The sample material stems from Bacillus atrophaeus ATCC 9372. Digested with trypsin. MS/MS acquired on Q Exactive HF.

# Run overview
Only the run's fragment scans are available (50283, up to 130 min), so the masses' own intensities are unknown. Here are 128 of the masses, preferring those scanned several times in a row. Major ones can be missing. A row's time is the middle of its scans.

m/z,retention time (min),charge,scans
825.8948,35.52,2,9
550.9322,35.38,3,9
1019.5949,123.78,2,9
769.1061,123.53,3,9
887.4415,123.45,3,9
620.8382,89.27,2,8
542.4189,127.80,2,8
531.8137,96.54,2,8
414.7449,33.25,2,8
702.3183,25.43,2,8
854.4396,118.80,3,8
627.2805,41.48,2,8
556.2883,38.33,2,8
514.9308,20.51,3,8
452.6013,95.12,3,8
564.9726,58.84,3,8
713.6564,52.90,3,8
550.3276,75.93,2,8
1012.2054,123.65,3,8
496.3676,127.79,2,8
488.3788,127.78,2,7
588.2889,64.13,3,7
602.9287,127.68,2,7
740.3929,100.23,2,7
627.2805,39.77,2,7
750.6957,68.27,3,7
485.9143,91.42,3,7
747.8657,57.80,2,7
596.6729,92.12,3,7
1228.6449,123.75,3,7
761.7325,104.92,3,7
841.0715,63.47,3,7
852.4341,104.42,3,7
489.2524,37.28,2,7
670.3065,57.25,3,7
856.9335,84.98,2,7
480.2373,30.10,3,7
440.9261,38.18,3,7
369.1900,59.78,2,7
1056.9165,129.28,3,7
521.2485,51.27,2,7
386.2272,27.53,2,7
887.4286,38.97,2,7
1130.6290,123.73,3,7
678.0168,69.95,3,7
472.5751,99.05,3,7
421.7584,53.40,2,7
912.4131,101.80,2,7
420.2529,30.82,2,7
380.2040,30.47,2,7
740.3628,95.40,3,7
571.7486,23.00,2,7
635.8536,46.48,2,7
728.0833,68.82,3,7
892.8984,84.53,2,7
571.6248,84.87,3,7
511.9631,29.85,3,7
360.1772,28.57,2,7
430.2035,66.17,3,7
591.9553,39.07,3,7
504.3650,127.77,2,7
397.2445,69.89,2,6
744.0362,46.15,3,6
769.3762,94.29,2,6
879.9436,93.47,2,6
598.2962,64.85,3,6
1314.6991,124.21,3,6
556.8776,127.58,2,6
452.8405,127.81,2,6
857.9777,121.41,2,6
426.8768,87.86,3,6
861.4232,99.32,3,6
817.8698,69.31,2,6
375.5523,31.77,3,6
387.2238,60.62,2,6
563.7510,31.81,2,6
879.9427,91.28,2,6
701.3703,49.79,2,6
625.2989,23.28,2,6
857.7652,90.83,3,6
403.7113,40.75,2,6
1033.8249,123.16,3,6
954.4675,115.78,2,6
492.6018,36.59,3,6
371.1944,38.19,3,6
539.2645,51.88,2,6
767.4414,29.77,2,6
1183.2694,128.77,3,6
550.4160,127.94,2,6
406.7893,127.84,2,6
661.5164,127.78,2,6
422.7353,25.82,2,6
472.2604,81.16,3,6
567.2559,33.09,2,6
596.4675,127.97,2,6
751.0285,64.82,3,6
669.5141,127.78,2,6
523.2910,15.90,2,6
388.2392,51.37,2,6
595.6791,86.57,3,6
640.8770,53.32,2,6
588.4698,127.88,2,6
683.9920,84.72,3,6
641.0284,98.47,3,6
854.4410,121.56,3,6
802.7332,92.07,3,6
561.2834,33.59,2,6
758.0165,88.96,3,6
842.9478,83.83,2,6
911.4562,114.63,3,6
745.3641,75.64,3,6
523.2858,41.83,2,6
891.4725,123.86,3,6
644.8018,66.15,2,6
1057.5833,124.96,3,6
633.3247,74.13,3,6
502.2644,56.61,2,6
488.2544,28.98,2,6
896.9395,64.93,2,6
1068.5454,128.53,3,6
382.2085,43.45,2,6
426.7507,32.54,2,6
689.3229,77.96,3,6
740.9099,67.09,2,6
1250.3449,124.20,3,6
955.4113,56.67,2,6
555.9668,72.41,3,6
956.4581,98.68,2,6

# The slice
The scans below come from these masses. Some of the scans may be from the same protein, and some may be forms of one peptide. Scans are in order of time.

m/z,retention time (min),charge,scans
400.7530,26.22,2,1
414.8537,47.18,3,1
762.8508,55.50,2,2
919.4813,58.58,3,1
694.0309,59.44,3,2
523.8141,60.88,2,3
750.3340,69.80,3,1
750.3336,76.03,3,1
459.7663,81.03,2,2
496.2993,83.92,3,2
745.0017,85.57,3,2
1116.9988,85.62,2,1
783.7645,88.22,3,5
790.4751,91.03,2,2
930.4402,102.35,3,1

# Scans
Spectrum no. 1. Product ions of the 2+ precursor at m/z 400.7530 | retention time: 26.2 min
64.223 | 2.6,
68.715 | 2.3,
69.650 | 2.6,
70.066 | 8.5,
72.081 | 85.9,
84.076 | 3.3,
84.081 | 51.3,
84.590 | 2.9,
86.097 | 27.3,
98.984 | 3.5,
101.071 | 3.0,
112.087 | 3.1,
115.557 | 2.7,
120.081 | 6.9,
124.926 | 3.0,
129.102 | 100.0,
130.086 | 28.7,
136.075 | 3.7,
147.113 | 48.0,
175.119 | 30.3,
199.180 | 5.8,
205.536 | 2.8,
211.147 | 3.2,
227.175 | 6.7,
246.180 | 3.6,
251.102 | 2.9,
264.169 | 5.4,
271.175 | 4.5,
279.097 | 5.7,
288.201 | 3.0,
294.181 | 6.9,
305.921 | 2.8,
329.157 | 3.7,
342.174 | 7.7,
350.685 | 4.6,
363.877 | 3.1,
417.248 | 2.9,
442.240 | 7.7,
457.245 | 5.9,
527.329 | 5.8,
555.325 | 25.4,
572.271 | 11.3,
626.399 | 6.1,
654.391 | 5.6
Fragment matches:
  147.11 y1
  246.18 y2
  329.16 b3
  442.24 b4
  555.33 b5
  654.39 b6
  129.10 y1-H2O
  130.09 y1-NH3
  527.33 a5
  626.40 a6
  199.18 internal-LL-CO
  227.18 internal-LL
  72.08 imm V
  84.08 imm K-NH3
  86.10 imm L/I
  112.09 imm R-NH3
Candidates:
- GRDLLVK (strong)
Source protein: Zinc-type alcohol dehydrogenase-like protein (BATR1942_01760, A0ABM5LU97)

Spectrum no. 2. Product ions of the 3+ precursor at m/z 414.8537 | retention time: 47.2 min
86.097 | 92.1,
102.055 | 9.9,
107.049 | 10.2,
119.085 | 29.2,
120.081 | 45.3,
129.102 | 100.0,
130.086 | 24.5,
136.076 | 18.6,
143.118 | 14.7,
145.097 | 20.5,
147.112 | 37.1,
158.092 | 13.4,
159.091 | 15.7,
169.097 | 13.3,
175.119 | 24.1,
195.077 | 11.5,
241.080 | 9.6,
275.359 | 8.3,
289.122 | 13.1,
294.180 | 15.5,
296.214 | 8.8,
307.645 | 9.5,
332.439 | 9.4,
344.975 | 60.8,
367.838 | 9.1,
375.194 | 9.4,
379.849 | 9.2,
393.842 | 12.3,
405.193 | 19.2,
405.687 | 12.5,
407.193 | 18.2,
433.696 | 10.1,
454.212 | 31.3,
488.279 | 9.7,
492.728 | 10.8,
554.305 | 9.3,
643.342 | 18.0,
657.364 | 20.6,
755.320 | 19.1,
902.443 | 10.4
Fragment matches:
  147.11 y1
  294.18 y2
  454.21 y3
  755.32 y5
  492.73 y7²⁺
  129.10 y1-H2O
  130.09 y1-NH3
  433.70 y6-NH3²⁺
  241.08 b2-H2O
  102.06 a1
  120.08 imm F
  159.09 imm W
Candidates:
- EETKDWC[+57.0215]FK (very strong)
Source protein: Zinc-type alcohol dehydrogenase-like protein (BATR1942_01760, A0ABM5LU97)

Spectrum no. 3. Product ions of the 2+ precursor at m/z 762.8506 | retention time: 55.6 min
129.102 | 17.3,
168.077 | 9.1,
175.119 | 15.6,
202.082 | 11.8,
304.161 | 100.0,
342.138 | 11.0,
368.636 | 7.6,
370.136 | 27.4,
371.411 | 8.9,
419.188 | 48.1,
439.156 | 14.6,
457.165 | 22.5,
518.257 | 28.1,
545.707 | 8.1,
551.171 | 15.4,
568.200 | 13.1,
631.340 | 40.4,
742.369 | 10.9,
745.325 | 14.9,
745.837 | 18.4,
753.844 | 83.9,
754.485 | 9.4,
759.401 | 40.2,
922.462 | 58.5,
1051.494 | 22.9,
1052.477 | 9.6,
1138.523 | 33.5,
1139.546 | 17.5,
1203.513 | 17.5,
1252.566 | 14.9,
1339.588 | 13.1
Fragment matches:
  175.12 y1
  304.16 y2
  419.19 y3
  518.26 y4
  631.34 y5
  759.40 y6
  922.46 y7
  1051.49 y8
  1252.57 y10
  742.37 y6-NH3
  168.08 b2-H2O
  370.14 b4-NH3
  457.17 b5-NH3
  1203.51 b11-H2O
  753.84 precursor-H2O²⁺
  202.08 internal-SN
Candidates:
- QGSNSEYQLVDER (very strong)
Source protein: Zinc-type alcohol dehydrogenase-like protein (BATR1942_01760, A0ABM5LU97)

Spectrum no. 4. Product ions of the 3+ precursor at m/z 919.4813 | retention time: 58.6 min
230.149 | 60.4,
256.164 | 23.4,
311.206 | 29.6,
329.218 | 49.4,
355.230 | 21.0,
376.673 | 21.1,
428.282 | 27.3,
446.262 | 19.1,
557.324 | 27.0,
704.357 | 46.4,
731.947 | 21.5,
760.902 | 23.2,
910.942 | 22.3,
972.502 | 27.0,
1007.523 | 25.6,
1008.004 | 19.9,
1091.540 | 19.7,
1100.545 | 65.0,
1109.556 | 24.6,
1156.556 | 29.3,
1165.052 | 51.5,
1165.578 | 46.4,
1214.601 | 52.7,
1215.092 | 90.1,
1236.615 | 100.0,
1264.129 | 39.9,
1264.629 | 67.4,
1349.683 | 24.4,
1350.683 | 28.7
Fragment matches:
  446.26 y4
  704.36 y6
  1236.62 y11
  1349.68 y12
  1007.52 y19²⁺
  1100.55 y21²⁺
  1165.05 y22²⁺
  1214.60 y23²⁺
  1264.13 y24²⁺
  230.15 b2
  329.22 b3
  428.28 b4
  557.32 b5
  760.90 b15²⁺
  1091.54 b21²⁺
  1156.56 y22-NH3²⁺
  311.21 b3-H2O
  1215.09 y23²⁺ iso1
  1264.63 y24²⁺ iso1
  1350.68 y12 iso1
Candidates:
- TKVVEGEAGGITQHIGAYQIEENGKK (strong)
Source protein: Translation initiation factor IF-2 (infB, A0ABM5LWF1)

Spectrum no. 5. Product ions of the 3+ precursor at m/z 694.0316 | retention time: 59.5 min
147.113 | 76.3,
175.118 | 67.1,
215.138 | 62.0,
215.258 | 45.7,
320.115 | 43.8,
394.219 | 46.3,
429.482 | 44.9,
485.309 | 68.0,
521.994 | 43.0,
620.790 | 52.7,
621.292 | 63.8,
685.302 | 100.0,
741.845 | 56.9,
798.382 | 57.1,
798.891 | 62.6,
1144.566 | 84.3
Fragment matches:
  147.11 y1
  485.31 y4
  620.79 b11²⁺
  685.30 b12²⁺
  741.85 b13²⁺
  798.38 b14²⁺
  621.29 b11²⁺ iso1
  798.89 b14²⁺ iso1
Candidates:
- MGADHVINHHQELLPQLK (strong)
Source protein: Zinc-type alcohol dehydrogenase-like protein (BATR1942_01760, A0ABM5LU97)

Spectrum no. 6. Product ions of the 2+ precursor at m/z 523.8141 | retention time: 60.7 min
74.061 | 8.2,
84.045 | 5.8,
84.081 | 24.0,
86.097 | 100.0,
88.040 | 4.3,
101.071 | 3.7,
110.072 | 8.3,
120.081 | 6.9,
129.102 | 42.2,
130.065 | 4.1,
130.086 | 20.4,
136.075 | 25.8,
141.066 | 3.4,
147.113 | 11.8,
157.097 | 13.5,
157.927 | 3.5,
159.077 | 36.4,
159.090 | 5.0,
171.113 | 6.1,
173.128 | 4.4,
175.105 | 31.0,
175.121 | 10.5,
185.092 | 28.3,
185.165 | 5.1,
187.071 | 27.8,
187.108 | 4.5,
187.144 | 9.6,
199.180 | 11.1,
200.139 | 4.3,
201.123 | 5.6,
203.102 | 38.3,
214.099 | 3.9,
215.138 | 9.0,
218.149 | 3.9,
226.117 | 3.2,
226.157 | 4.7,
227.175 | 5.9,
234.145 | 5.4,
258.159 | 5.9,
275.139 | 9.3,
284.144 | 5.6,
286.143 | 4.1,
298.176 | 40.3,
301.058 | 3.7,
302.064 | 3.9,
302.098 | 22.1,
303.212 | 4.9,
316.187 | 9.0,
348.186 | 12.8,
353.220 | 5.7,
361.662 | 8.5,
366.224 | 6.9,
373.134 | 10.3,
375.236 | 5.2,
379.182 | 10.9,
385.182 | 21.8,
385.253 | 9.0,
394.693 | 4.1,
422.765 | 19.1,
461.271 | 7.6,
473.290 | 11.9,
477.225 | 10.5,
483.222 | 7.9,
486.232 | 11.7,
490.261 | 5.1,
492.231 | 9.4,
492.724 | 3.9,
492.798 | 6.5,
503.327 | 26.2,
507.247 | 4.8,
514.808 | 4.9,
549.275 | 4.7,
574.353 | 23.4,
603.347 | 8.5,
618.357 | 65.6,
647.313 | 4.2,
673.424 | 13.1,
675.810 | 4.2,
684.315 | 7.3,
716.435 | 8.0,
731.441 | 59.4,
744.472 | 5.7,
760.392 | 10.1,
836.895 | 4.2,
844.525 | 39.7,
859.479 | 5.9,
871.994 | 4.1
Fragment matches:
  147.11 y1
  303.21 y2
  503.33 y4
  618.36 y5
  731.44 y6
  366.22 y6²⁺
  844.53 y7
  422.77 y7²⁺
  473.29 y8²⁺
  203.10 b2
  316.19 b3
  129.10 y1-H2O
  130.09 y1-NH3
  185.09 b2-H2O
  298.18 b3-H2O
  74.06 a1
  175.11 a2
  514.81 precursor-H2O²⁺
  173.13 internal-SI-CO
  187.14 internal-TL-CO
  199.18 internal-LL-CO
  201.12 internal-SI
  215.14 internal-TL
  227.18 internal-LL
  84.08 imm K-NH3
  86.10 imm L/I
  88.04 imm D
Candidates:
- TTLLDSIRK (very strong)
Source protein: Translation initiation factor IF-2 (infB, A0ABM5LWF1)

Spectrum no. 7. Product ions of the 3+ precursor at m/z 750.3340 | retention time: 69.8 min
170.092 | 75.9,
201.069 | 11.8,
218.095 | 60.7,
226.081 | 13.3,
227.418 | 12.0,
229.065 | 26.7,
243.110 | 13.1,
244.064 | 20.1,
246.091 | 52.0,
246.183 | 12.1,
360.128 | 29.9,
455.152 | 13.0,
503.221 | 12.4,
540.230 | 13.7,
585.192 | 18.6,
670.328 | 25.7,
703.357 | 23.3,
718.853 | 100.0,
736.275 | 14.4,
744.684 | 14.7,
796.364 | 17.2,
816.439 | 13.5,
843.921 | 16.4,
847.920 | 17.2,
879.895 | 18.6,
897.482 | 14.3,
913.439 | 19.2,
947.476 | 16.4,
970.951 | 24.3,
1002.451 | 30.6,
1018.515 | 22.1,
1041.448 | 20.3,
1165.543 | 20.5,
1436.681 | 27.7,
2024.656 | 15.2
Fragment matches:
  703.36 y6
  816.44 y7
  947.48 y8
  1018.52 y9
  1165.54 y10
  879.90 y15²⁺
  1002.45 y17²⁺
  246.09 b2
  360.13 b3
  229.07 b2-NH3
  218.10 a2
Candidates:
- NMNMEVNNHM[+15.9949]AMIEENAIK (strong)
Source protein: Translation initiation factor IF-2 (infB, A0ABM5LWF1)

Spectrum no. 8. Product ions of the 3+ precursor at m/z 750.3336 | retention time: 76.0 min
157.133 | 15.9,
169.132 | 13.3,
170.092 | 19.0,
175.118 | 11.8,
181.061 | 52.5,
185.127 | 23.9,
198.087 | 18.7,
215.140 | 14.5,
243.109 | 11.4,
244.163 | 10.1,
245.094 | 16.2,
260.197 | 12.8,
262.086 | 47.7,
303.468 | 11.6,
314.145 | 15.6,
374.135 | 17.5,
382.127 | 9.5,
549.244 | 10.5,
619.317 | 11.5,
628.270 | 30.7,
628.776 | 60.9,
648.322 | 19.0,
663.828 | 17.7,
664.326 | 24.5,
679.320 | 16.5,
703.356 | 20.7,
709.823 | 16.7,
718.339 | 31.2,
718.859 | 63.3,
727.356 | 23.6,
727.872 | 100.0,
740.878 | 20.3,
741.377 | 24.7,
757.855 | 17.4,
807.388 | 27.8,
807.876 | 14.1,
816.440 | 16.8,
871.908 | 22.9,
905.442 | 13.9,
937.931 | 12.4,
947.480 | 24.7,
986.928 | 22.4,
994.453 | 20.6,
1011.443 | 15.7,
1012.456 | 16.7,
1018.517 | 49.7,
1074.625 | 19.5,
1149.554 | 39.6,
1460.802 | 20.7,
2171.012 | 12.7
The same precursor as scan 7, but 6 min later. A modification may sit on another residue here, which would move the fragments between the two sites. Recurring here: that scan's y6, y7, y8 and y9.
Fragment matches:
  260.20 y2
  703.36 y6
  816.44 y7
  947.48 y8
  1018.52 y9
  1149.55 y10
  757.86 y13²⁺
  807.39 y14²⁺
  871.91 y15²⁺
  994.45 y17²⁺
  262.09 b2
  198.09 b2-CH4SO
Candidates:
- NM[+15.9949]NMEVNNHMAMIEENAIK (very strong)
Source protein: Translation initiation factor IF-2 (infB, A0ABM5LWF1)

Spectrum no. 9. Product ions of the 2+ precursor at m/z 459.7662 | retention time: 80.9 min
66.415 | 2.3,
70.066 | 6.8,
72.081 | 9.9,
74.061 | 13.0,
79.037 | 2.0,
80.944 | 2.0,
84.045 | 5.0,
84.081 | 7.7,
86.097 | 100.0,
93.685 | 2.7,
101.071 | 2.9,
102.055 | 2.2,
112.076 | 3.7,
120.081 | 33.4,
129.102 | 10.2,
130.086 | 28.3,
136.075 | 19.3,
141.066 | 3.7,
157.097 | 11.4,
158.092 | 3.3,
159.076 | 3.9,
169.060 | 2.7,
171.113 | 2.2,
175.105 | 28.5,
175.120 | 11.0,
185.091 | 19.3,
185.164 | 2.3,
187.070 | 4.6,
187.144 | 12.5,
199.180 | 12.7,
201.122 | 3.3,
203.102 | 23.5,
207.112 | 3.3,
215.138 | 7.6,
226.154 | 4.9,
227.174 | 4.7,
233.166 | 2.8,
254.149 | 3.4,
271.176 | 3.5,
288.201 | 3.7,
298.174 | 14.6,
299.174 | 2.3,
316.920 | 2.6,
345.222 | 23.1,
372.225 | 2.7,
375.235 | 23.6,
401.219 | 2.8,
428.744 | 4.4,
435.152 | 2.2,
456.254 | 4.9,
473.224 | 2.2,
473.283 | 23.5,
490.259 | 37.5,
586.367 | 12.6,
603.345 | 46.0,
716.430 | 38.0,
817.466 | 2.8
Relative to scan 6, the neutral mass is about 128.10 Da lighter. Recurring here: that scan's b2. Shifted by that mass: that scan's y2 to 175.12 (y1 here), y4 to 375.24 (y3 here), y5 to 490.26 (y4 here), y6 to 603.35 (y5 here), y7 to 716.43 (y6 here).
Fragment matches:
  175.12 y1
  288.20 y2
  375.24 y3
  490.26 y4
  603.35 y5
  716.43 y6
  817.47 y7
  203.10 b2
  158.09 y1-NH3
  271.18 y2-NH3
  185.09 b2-H2O
  298.17 b3-H2O
  74.06 a1
  175.11 a2
  187.14 internal-TL-CO
  199.18 internal-LL-CO
  201.12 internal-SI
  215.14 internal-TL
  227.17 internal-LL
  86.10 imm L/I
Candidates:
- TTLLDSIR (very strong)
Source protein: Translation initiation factor IF-2 (infB, A0ABM5LWF1)

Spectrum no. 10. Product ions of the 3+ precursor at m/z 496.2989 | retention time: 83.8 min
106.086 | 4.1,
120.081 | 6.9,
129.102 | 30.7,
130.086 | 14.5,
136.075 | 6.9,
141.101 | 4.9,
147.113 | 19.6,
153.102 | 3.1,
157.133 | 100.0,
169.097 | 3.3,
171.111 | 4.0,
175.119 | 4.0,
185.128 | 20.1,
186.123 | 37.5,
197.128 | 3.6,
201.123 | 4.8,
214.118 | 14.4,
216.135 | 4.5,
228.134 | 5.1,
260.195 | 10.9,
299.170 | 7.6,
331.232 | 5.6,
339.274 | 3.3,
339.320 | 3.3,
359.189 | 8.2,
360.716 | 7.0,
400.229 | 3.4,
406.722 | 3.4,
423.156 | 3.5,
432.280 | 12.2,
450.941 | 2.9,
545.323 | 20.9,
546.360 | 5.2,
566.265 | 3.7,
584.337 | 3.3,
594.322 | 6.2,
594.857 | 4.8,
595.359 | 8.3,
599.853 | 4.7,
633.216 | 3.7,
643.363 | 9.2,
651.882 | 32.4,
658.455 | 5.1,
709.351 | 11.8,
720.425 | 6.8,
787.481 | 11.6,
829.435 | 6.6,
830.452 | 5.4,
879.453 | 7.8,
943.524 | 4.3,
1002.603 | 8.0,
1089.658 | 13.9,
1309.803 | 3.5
Fragment matches:
  147.11 y1
  260.20 y2
  331.23 y3
  432.28 y4
  658.46 y6
  787.48 y7
  1002.60 y9
  1089.66 y10
  545.32 y10²⁺
  594.86 y11²⁺
  651.88 y12²⁺
  185.13 b2
  299.17 b3
  829.44 b8
  129.10 y1-H2O
  130.09 y1-NH3
  643.36 y12-NH3²⁺
  157.13 a2
  186.12 internal-NV-CO
  214.12 internal-NV
  216.14 internal-SK
  228.13 internal-IN
Candidates:
- AINVSSKEILTALK (very strong)
Source protein: Translation initiation factor IF-2 (infB, A0ABM5LWF1)

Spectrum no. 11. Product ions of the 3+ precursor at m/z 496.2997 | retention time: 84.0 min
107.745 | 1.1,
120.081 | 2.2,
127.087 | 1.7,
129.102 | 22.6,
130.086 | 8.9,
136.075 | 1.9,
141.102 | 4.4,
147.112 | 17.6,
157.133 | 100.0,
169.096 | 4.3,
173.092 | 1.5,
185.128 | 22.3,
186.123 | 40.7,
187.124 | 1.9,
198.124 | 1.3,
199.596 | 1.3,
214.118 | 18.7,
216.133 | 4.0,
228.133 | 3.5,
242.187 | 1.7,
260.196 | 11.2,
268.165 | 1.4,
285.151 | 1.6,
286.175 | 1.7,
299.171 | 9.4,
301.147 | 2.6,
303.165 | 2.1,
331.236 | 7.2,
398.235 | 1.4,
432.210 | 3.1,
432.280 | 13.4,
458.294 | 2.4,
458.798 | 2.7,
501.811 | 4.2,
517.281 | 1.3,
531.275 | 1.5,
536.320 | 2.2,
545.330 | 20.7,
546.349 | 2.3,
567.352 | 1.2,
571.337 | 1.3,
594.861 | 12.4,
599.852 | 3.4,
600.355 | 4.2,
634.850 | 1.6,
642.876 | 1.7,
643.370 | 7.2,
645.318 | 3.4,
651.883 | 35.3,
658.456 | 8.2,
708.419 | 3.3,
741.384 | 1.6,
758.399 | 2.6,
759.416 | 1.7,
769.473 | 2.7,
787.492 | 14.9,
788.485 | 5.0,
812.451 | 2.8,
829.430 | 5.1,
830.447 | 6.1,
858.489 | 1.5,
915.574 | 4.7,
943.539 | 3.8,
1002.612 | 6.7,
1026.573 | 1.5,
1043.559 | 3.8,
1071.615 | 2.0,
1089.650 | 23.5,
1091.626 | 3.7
The same precursor as scan 10 and at about the same time. Recurring here: that scan's y4, y6, y7, y9, y10, y10²⁺, y11²⁺ and y12²⁺.
Fragment matches:
  147.11 y1
  260.20 y2
  331.24 y3
  432.28 y4
  658.46 y6
  787.49 y7
  915.57 y8
  458.29 y8²⁺
  1002.61 y9
  501.81 y9²⁺
  1089.65 y10
  545.33 y10²⁺
  594.86 y11²⁺
  651.88 y12²⁺
  708.42 y13²⁺
  185.13 b2
  299.17 b3
  398.24 b4
  829.43 b8
  129.10 y1-H2O
  130.09 y1-NH3
  242.19 y2-H2O
  769.47 y7-H2O
  536.32 y10-H2O²⁺
  642.88 y12-H2O²⁺
  643.37 y12-NH3²⁺
  157.13 a2
  173.09 internal-TA
  186.12 internal-NV-CO
  198.12 internal-SK-H2O
  214.12 internal-NV
  216.13 internal-SK
  228.13 internal-IN
  268.17 internal-LTA-H2O
  286.18 internal-LTA
  301.15 internal-NVS
  303.17 internal-SSK
  432.21 internal-SSKE
  187.12 internal-NV-CO iso1
  458.80 y8²⁺ iso1
Candidates:
- AINVSSKEILTALK (very strong)
Source protein: Translation initiation factor IF-2 (infB, A0ABM5LWF1)

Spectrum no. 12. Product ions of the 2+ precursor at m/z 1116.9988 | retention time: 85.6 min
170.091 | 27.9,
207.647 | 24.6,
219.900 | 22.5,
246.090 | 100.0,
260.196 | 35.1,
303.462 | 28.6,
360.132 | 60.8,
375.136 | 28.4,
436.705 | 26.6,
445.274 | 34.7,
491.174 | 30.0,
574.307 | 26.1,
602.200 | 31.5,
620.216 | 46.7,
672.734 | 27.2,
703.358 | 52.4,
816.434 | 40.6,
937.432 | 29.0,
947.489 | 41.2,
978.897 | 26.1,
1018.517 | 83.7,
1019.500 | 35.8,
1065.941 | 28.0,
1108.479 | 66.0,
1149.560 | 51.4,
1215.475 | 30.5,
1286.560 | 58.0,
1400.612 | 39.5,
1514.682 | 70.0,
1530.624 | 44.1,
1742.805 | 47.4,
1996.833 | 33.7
Relative to scan 8, this peptide measures about 16.00 Da lighter. Shared peaks include scan 8's y2, y6, y7, y8, y9 and y10. Moved by the same mass: scan 8's b2 to 246.09.
Fragment matches:
  260.20 y2
  445.27 y4
  574.31 y5
  703.36 y6
  816.43 y7
  947.49 y8
  1018.52 y9
  1149.56 y10
  1514.68 y13
  1742.81 y15
  937.43 y16²⁺
  246.09 b2
  360.13 b3
  491.17 b4
  620.22 b5
  1215.48 b10
  1530.62 b13
  602.20 b5-H2O
  978.90 b17-NH3²⁺
  1108.48 precursor-NH3²⁺
Candidates:
- NMNMEVNNHMAMIEENAIK (very strong)
Source protein: Translation initiation factor IF-2 (infB, A0ABM5LWF1)

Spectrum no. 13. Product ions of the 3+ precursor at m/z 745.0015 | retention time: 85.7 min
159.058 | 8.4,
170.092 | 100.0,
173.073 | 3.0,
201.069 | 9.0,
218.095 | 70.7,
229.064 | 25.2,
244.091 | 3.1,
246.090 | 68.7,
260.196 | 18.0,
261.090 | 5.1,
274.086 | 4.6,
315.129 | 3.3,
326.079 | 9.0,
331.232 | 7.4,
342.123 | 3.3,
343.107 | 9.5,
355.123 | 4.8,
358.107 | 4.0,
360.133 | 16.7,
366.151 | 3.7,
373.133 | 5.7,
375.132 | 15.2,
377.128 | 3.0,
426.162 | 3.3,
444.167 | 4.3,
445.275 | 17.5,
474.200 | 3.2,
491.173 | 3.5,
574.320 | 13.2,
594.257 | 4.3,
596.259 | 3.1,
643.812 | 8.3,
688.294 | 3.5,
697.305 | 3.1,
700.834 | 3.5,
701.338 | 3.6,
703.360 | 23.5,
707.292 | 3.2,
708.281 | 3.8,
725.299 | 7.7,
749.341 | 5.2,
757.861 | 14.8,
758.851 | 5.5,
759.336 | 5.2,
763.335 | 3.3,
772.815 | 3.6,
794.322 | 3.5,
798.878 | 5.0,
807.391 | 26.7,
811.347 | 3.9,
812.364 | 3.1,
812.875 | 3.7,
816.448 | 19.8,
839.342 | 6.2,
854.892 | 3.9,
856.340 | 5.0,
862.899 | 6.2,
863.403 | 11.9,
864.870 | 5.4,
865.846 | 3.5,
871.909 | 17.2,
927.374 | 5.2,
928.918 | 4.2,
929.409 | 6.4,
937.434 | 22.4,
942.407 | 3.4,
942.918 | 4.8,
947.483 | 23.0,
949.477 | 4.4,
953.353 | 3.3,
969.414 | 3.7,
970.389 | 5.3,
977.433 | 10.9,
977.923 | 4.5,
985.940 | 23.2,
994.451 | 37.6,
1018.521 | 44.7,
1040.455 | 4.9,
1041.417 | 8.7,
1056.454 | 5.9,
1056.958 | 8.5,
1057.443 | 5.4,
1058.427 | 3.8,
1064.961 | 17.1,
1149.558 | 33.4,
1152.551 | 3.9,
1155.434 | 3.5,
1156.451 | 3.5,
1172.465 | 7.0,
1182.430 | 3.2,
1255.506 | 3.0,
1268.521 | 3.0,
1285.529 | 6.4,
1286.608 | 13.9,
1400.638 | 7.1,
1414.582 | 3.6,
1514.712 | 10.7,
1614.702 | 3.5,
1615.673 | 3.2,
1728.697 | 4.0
Same neutral mass as scan 12, at another charge and at about the same time. Shared peaks include scan 12's y5, y6, y7, y8, y9, y10, y13 and y16²⁺.
Fragment matches:
  260.20 y2
  331.23 y3
  445.28 y4
  574.32 y5
  703.36 y6
  816.45 y7
  947.48 y8
  1018.52 y9
  1149.56 y10
  1286.61 y11
  643.81 y11²⁺
  700.83 y12²⁺
  1514.71 y13
  757.86 y13²⁺
  807.39 y14²⁺
  871.91 y15²⁺
  937.43 y16²⁺
  994.45 y17²⁺
  246.09 b2
  360.13 b3
  491.17 b4
  749.34 y13-NH3²⁺
  798.88 y14-NH3²⁺
  862.90 y15-H2O²⁺
  863.40 y15-NH3²⁺
  928.92 y16-NH3²⁺
  985.94 y17-NH3²⁺
  229.06 b2-NH3
  342.12 b3-H2O
  343.11 b3-NH3
  218.10 a2
  244.09 internal-EN
  261.09 internal-ME
  315.13 internal-ENA
  355.12 internal-EEN-H2O
  366.15 internal-NNH
  373.13 internal-EEN
  375.13 internal-NME
  377.13 internal-MNM
  474.20 internal-NMEV
  701.34 y12²⁺ iso1
Candidates:
- NMNMEVNNHMAMIEENAIK (very strong)
Source protein: Translation initiation factor IF-2 (infB, A0ABM5LWF1)

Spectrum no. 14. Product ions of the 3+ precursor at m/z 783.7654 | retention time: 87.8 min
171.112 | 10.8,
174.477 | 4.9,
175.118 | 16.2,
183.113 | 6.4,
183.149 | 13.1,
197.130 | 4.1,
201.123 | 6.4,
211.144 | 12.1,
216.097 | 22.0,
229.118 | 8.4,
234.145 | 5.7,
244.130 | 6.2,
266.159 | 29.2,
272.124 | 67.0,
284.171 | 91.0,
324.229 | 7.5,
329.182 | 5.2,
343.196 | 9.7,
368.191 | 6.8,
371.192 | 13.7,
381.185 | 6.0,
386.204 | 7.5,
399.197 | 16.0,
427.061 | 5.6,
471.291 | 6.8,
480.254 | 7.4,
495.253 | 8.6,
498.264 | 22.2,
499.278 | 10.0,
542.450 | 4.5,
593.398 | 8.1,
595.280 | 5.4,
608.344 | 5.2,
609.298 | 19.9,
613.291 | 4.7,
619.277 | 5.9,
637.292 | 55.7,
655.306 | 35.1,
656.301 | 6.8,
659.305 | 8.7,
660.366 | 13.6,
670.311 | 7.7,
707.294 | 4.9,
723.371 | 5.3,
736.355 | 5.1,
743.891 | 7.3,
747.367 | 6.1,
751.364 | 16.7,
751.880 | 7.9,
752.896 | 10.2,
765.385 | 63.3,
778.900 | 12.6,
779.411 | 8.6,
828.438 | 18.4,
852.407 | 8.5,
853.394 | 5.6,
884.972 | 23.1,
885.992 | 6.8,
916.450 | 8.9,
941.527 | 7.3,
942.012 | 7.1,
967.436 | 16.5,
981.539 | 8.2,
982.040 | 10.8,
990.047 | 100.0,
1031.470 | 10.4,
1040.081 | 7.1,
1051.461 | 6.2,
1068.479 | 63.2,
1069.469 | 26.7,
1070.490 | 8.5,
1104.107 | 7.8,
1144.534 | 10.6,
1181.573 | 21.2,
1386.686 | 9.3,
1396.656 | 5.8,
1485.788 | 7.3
Fragment matches:
  175.12 y1
  659.31 y6
  916.45 y8
  1031.47 y9
  1386.69 y12
  1485.79 y13
  778.90 y14²⁺
  828.44 y15²⁺
  884.97 y16²⁺
  941.53 y17²⁺
  990.05 y18²⁺
  1104.11 y20²⁺
  272.12 b3
  371.19 b4
  982.04 b19²⁺
  981.54 y18-NH3²⁺
  244.13 a3
  343.20 a4
  324.23 internal-PII
  593.40 internal-PIIVAV
Candidates:
- AAEVPIIVAVNKIDKESANPDR (very strong)
Source protein: Translation initiation factor IF-2 (infB, A0ABM5LWF1)

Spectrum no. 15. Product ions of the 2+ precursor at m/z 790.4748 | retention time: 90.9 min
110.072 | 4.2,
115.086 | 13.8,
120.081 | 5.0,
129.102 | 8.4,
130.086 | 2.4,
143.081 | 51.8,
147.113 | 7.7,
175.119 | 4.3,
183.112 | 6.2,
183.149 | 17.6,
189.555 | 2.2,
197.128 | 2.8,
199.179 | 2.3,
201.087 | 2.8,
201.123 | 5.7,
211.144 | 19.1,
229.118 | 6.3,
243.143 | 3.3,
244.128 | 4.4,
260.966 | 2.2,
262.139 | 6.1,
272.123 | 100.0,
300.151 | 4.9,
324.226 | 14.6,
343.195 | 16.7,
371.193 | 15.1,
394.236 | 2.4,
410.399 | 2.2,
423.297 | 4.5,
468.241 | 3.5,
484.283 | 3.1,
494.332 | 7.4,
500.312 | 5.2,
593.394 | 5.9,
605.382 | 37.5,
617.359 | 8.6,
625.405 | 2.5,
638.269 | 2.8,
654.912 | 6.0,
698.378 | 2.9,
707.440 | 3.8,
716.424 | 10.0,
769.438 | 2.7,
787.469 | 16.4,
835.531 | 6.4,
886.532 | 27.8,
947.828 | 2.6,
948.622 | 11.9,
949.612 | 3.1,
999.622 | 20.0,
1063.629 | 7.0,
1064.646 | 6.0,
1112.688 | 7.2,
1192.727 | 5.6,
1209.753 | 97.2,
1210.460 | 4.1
Against scan 14, this peptide measures about 769.34 Da lighter. Shared peaks include that scan's b3 and b4. Moved by the same mass, divided by the ion's charge: scan 14's y8 to 147.11 (y1 here), y12 to 617.36 (y5 here), y14²⁺ to 394.24 (y7²⁺ here), y16²⁺ to 500.31 (y9²⁺ here), y18²⁺ to 605.38 (y11²⁺ here).
Fragment matches:
  147.11 y1
  262.14 y2
  617.36 y5
  716.42 y6
  787.47 y7
  394.24 y7²⁺
  886.53 y8
  999.62 y9
  500.31 y9²⁺
  1112.69 y10
  1209.75 y11
  605.38 y11²⁺
  654.91 y12²⁺
  143.08 b2
  272.12 b3
  371.19 b4
  468.24 b5
  129.10 y1-H2O
  130.09 y1-NH3
  1192.73 y11-NH3
  115.09 a2
  244.13 a3
  343.20 a4
  183.15 internal-PI-CO
  197.13 internal-VP
  201.09 internal-AE
  201.12 internal-EV-CO
  211.14 internal-PI
  229.12 internal-EV
  243.14 internal-NK
  324.23 internal-PII
  423.30 internal-VPII
  494.33 internal-PIIVA
Candidates:
- AAEVPIIVAVNKIDK (very strong)
Source protein: Translation initiation factor IF-2 (infB, A0ABM5LWF1)

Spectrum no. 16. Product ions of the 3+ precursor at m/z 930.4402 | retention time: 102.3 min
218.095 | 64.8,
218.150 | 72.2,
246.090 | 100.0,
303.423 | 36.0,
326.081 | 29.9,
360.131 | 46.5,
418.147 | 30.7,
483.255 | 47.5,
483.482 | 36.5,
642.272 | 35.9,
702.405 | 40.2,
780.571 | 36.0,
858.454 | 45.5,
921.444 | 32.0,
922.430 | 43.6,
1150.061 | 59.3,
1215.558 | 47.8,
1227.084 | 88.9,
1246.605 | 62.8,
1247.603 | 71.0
Fragment matches:
  218.15 y2
  702.41 y6
  246.09 b2
  360.13 b3
  218.10 a2
Candidates:
- NMNMEVNNHMAMIEENAIKQLDAK at M+1 (very weak)
- NMNMEVNN[+0.9840]HMAMIEENAIKQLDAK (very weak)
- NMNMEVN[+0.9840]NHMAMIEENAIKQLDAK (very weak)
- NMNMEVNNHMAMIEEN[+0.9840]AIKQLDAK (very weak)
Deamidation and a 13C precursor both add about 1 Da.
Source protein: Translation initiation factor IF-2 (infB, A0ABM5LWF1), if the peptide is right

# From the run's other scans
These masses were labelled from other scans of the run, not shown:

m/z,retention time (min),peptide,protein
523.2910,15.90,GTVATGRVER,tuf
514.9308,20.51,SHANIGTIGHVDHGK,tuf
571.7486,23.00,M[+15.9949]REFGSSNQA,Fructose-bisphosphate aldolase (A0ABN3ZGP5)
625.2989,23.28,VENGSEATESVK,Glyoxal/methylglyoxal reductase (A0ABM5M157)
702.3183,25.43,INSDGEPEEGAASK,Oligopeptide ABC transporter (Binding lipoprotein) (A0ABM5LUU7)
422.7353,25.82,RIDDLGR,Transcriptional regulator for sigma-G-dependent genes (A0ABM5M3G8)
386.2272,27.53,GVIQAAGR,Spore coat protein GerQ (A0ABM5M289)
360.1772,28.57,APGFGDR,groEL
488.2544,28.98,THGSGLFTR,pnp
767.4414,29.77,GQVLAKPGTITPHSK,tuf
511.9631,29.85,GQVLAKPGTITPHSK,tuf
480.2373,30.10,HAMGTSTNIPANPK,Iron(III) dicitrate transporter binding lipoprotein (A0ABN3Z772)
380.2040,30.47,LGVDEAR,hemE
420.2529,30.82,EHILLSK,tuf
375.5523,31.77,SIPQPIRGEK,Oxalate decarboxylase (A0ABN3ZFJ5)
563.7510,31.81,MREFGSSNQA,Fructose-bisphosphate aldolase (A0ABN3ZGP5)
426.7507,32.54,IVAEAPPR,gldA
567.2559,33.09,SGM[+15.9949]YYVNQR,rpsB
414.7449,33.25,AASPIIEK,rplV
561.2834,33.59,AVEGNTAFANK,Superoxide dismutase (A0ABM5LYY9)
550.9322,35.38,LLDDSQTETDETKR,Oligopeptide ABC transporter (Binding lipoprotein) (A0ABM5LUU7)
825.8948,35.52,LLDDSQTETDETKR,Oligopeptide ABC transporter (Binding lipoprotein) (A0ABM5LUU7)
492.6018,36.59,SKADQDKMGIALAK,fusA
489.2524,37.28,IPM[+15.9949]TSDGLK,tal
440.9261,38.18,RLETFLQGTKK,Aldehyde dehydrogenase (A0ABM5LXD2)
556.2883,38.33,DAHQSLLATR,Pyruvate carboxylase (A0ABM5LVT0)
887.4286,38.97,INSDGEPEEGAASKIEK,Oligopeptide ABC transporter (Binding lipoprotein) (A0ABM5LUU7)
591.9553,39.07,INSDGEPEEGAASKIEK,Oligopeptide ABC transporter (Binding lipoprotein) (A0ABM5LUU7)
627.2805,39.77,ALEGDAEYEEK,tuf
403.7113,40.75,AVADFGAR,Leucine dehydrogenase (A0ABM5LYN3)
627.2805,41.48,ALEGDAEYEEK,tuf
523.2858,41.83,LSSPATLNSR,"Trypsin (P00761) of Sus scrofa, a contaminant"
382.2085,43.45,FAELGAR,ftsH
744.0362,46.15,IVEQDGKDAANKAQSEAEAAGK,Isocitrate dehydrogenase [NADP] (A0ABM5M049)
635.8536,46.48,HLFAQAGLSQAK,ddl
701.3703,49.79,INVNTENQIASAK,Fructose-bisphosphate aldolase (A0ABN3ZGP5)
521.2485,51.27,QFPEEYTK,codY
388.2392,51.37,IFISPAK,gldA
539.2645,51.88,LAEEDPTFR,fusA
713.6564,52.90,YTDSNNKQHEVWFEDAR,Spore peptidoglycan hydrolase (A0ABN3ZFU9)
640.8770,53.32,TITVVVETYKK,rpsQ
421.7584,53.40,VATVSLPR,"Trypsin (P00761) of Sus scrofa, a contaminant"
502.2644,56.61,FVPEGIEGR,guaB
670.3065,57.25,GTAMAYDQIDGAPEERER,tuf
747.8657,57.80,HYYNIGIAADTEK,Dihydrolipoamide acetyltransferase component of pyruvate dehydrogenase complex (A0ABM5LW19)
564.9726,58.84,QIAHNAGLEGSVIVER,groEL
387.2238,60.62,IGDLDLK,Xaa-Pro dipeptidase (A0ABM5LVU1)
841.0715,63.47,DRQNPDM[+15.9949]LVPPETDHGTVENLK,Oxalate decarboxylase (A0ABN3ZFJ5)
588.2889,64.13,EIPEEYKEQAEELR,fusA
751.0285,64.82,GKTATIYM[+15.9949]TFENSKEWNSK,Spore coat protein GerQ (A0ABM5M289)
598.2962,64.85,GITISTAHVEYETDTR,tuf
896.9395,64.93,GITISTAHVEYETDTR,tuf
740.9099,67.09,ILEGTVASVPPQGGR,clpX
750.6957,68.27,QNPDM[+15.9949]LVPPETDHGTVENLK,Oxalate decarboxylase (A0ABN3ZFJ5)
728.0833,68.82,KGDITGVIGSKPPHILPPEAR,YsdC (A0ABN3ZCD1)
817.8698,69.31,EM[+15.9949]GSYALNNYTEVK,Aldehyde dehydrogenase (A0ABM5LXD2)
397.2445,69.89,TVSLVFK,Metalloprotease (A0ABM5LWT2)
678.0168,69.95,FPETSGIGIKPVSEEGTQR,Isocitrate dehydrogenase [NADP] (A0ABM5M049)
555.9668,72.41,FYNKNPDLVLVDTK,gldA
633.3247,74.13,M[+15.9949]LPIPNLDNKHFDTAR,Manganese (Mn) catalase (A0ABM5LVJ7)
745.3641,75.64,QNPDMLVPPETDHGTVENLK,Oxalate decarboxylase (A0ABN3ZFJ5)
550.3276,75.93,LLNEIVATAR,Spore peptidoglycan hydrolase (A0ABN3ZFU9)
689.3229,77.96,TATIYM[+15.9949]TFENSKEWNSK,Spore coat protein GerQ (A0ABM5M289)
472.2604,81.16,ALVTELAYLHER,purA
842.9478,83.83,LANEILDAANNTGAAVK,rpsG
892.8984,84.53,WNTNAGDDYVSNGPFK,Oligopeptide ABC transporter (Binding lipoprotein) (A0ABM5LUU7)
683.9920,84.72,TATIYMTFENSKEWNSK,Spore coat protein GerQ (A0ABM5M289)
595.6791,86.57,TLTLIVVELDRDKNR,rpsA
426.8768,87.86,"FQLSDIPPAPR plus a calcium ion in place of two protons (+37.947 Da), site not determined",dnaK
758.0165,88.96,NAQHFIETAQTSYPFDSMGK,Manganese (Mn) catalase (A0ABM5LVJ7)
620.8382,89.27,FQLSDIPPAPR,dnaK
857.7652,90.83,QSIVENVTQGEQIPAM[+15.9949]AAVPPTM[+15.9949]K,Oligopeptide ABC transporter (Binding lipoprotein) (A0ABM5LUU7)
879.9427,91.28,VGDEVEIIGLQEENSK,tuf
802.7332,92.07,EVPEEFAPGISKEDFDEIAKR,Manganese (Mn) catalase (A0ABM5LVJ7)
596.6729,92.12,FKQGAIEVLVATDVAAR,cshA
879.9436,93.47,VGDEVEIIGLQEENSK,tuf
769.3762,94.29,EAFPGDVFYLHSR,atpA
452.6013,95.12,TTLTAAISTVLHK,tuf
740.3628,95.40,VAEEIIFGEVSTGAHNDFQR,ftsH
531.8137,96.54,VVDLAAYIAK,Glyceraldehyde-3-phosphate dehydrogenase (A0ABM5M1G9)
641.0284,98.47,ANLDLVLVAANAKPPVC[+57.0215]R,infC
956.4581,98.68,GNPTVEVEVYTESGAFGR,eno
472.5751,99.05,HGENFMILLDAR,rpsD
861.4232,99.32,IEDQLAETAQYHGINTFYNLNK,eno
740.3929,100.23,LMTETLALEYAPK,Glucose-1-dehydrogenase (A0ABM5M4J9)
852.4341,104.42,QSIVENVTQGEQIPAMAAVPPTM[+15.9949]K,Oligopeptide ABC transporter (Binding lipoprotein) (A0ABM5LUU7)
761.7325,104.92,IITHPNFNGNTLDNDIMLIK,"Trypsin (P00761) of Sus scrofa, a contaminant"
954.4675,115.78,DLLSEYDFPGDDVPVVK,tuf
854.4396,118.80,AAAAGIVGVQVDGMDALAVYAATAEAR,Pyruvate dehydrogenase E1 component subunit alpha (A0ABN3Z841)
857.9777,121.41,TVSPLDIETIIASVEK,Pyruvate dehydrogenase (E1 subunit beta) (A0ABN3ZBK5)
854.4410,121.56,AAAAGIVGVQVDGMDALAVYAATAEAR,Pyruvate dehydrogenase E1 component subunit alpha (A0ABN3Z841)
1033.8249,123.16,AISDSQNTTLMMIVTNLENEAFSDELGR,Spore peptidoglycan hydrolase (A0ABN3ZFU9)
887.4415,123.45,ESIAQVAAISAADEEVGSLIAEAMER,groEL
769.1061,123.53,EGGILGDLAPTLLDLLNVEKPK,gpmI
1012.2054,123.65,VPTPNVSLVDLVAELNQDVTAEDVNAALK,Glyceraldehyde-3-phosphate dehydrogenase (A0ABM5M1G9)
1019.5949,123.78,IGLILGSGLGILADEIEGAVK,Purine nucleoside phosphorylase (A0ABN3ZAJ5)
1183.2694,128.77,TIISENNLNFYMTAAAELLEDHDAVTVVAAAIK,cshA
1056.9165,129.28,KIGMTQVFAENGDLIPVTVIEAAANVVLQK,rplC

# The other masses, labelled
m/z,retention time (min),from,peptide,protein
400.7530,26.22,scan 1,GRDLLVK,Zinc-type alcohol dehydrogenase-like protein (A0ABM5LU97)
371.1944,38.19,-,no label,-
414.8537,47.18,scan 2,EETKDWC[+57.0215]FK,Zinc-type alcohol dehydrogenase-like protein (A0ABM5LU97)
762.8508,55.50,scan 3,QGSNSEYQLVDER,Zinc-type alcohol dehydrogenase-like protein (A0ABM5LU97)
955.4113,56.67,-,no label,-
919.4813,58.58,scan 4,TKVVEGEAGGITQHIGAYQIEENGKK,infB
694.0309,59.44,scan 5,MGADHVINHHQELLPQLK,Zinc-type alcohol dehydrogenase-like protein (A0ABM5LU97)
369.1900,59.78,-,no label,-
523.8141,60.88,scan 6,TTLLDSIRK,infB
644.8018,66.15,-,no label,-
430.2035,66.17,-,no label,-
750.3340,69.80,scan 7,NMNMEVNNHM[+15.9949]AMIEENAIK,infB
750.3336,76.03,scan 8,NM[+15.9949]NMEVNNHMAMIEENAIK,infB
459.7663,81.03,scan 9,TTLLDSIR,infB
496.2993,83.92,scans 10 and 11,AINVSSKEILTALK,infB
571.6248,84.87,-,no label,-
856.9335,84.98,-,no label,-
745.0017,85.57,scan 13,NMNMEVNNHMAMIEENAIK,infB
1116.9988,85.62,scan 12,NMNMEVNNHMAMIEENAIK,infB
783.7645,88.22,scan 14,AAEVPIIVAVNKIDKESANPDR,infB
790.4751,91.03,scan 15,AAEVPIIVAVNKIDK,infB
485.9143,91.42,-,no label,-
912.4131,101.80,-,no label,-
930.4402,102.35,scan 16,NMNMEVNNHMAMIEENAIKQLDAK at M+1 (only a guess),"infB, if the peptide is right"
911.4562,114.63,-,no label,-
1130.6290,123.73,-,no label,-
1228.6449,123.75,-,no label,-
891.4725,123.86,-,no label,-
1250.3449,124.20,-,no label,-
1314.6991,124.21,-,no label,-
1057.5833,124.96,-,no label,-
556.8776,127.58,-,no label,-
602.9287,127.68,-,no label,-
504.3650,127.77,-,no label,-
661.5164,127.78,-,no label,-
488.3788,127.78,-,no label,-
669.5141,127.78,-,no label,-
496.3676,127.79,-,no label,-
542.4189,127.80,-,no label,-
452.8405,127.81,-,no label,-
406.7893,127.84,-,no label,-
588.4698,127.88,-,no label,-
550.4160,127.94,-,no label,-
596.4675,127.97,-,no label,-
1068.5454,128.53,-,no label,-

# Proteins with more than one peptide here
- Scans 1, 2, 3 and 5: 4 peptides of Zinc-type alcohol dehydrogenase-like protein (BATR1942_01760, A0ABM5LU97). These scans cover residues 30-36, 96-108 and 182-208 of its 335 residues.
- Scans 4, 6, 7, 8, 9, 10, 11, 12, 13, 14 and 15: 7 peptides of Translation initiation factor IF-2 (infB, A0ABM5LWF1). These scans cover residues 12-44, 237-271 and 320-341 of its 720 residues. Scan 16 may belong here too.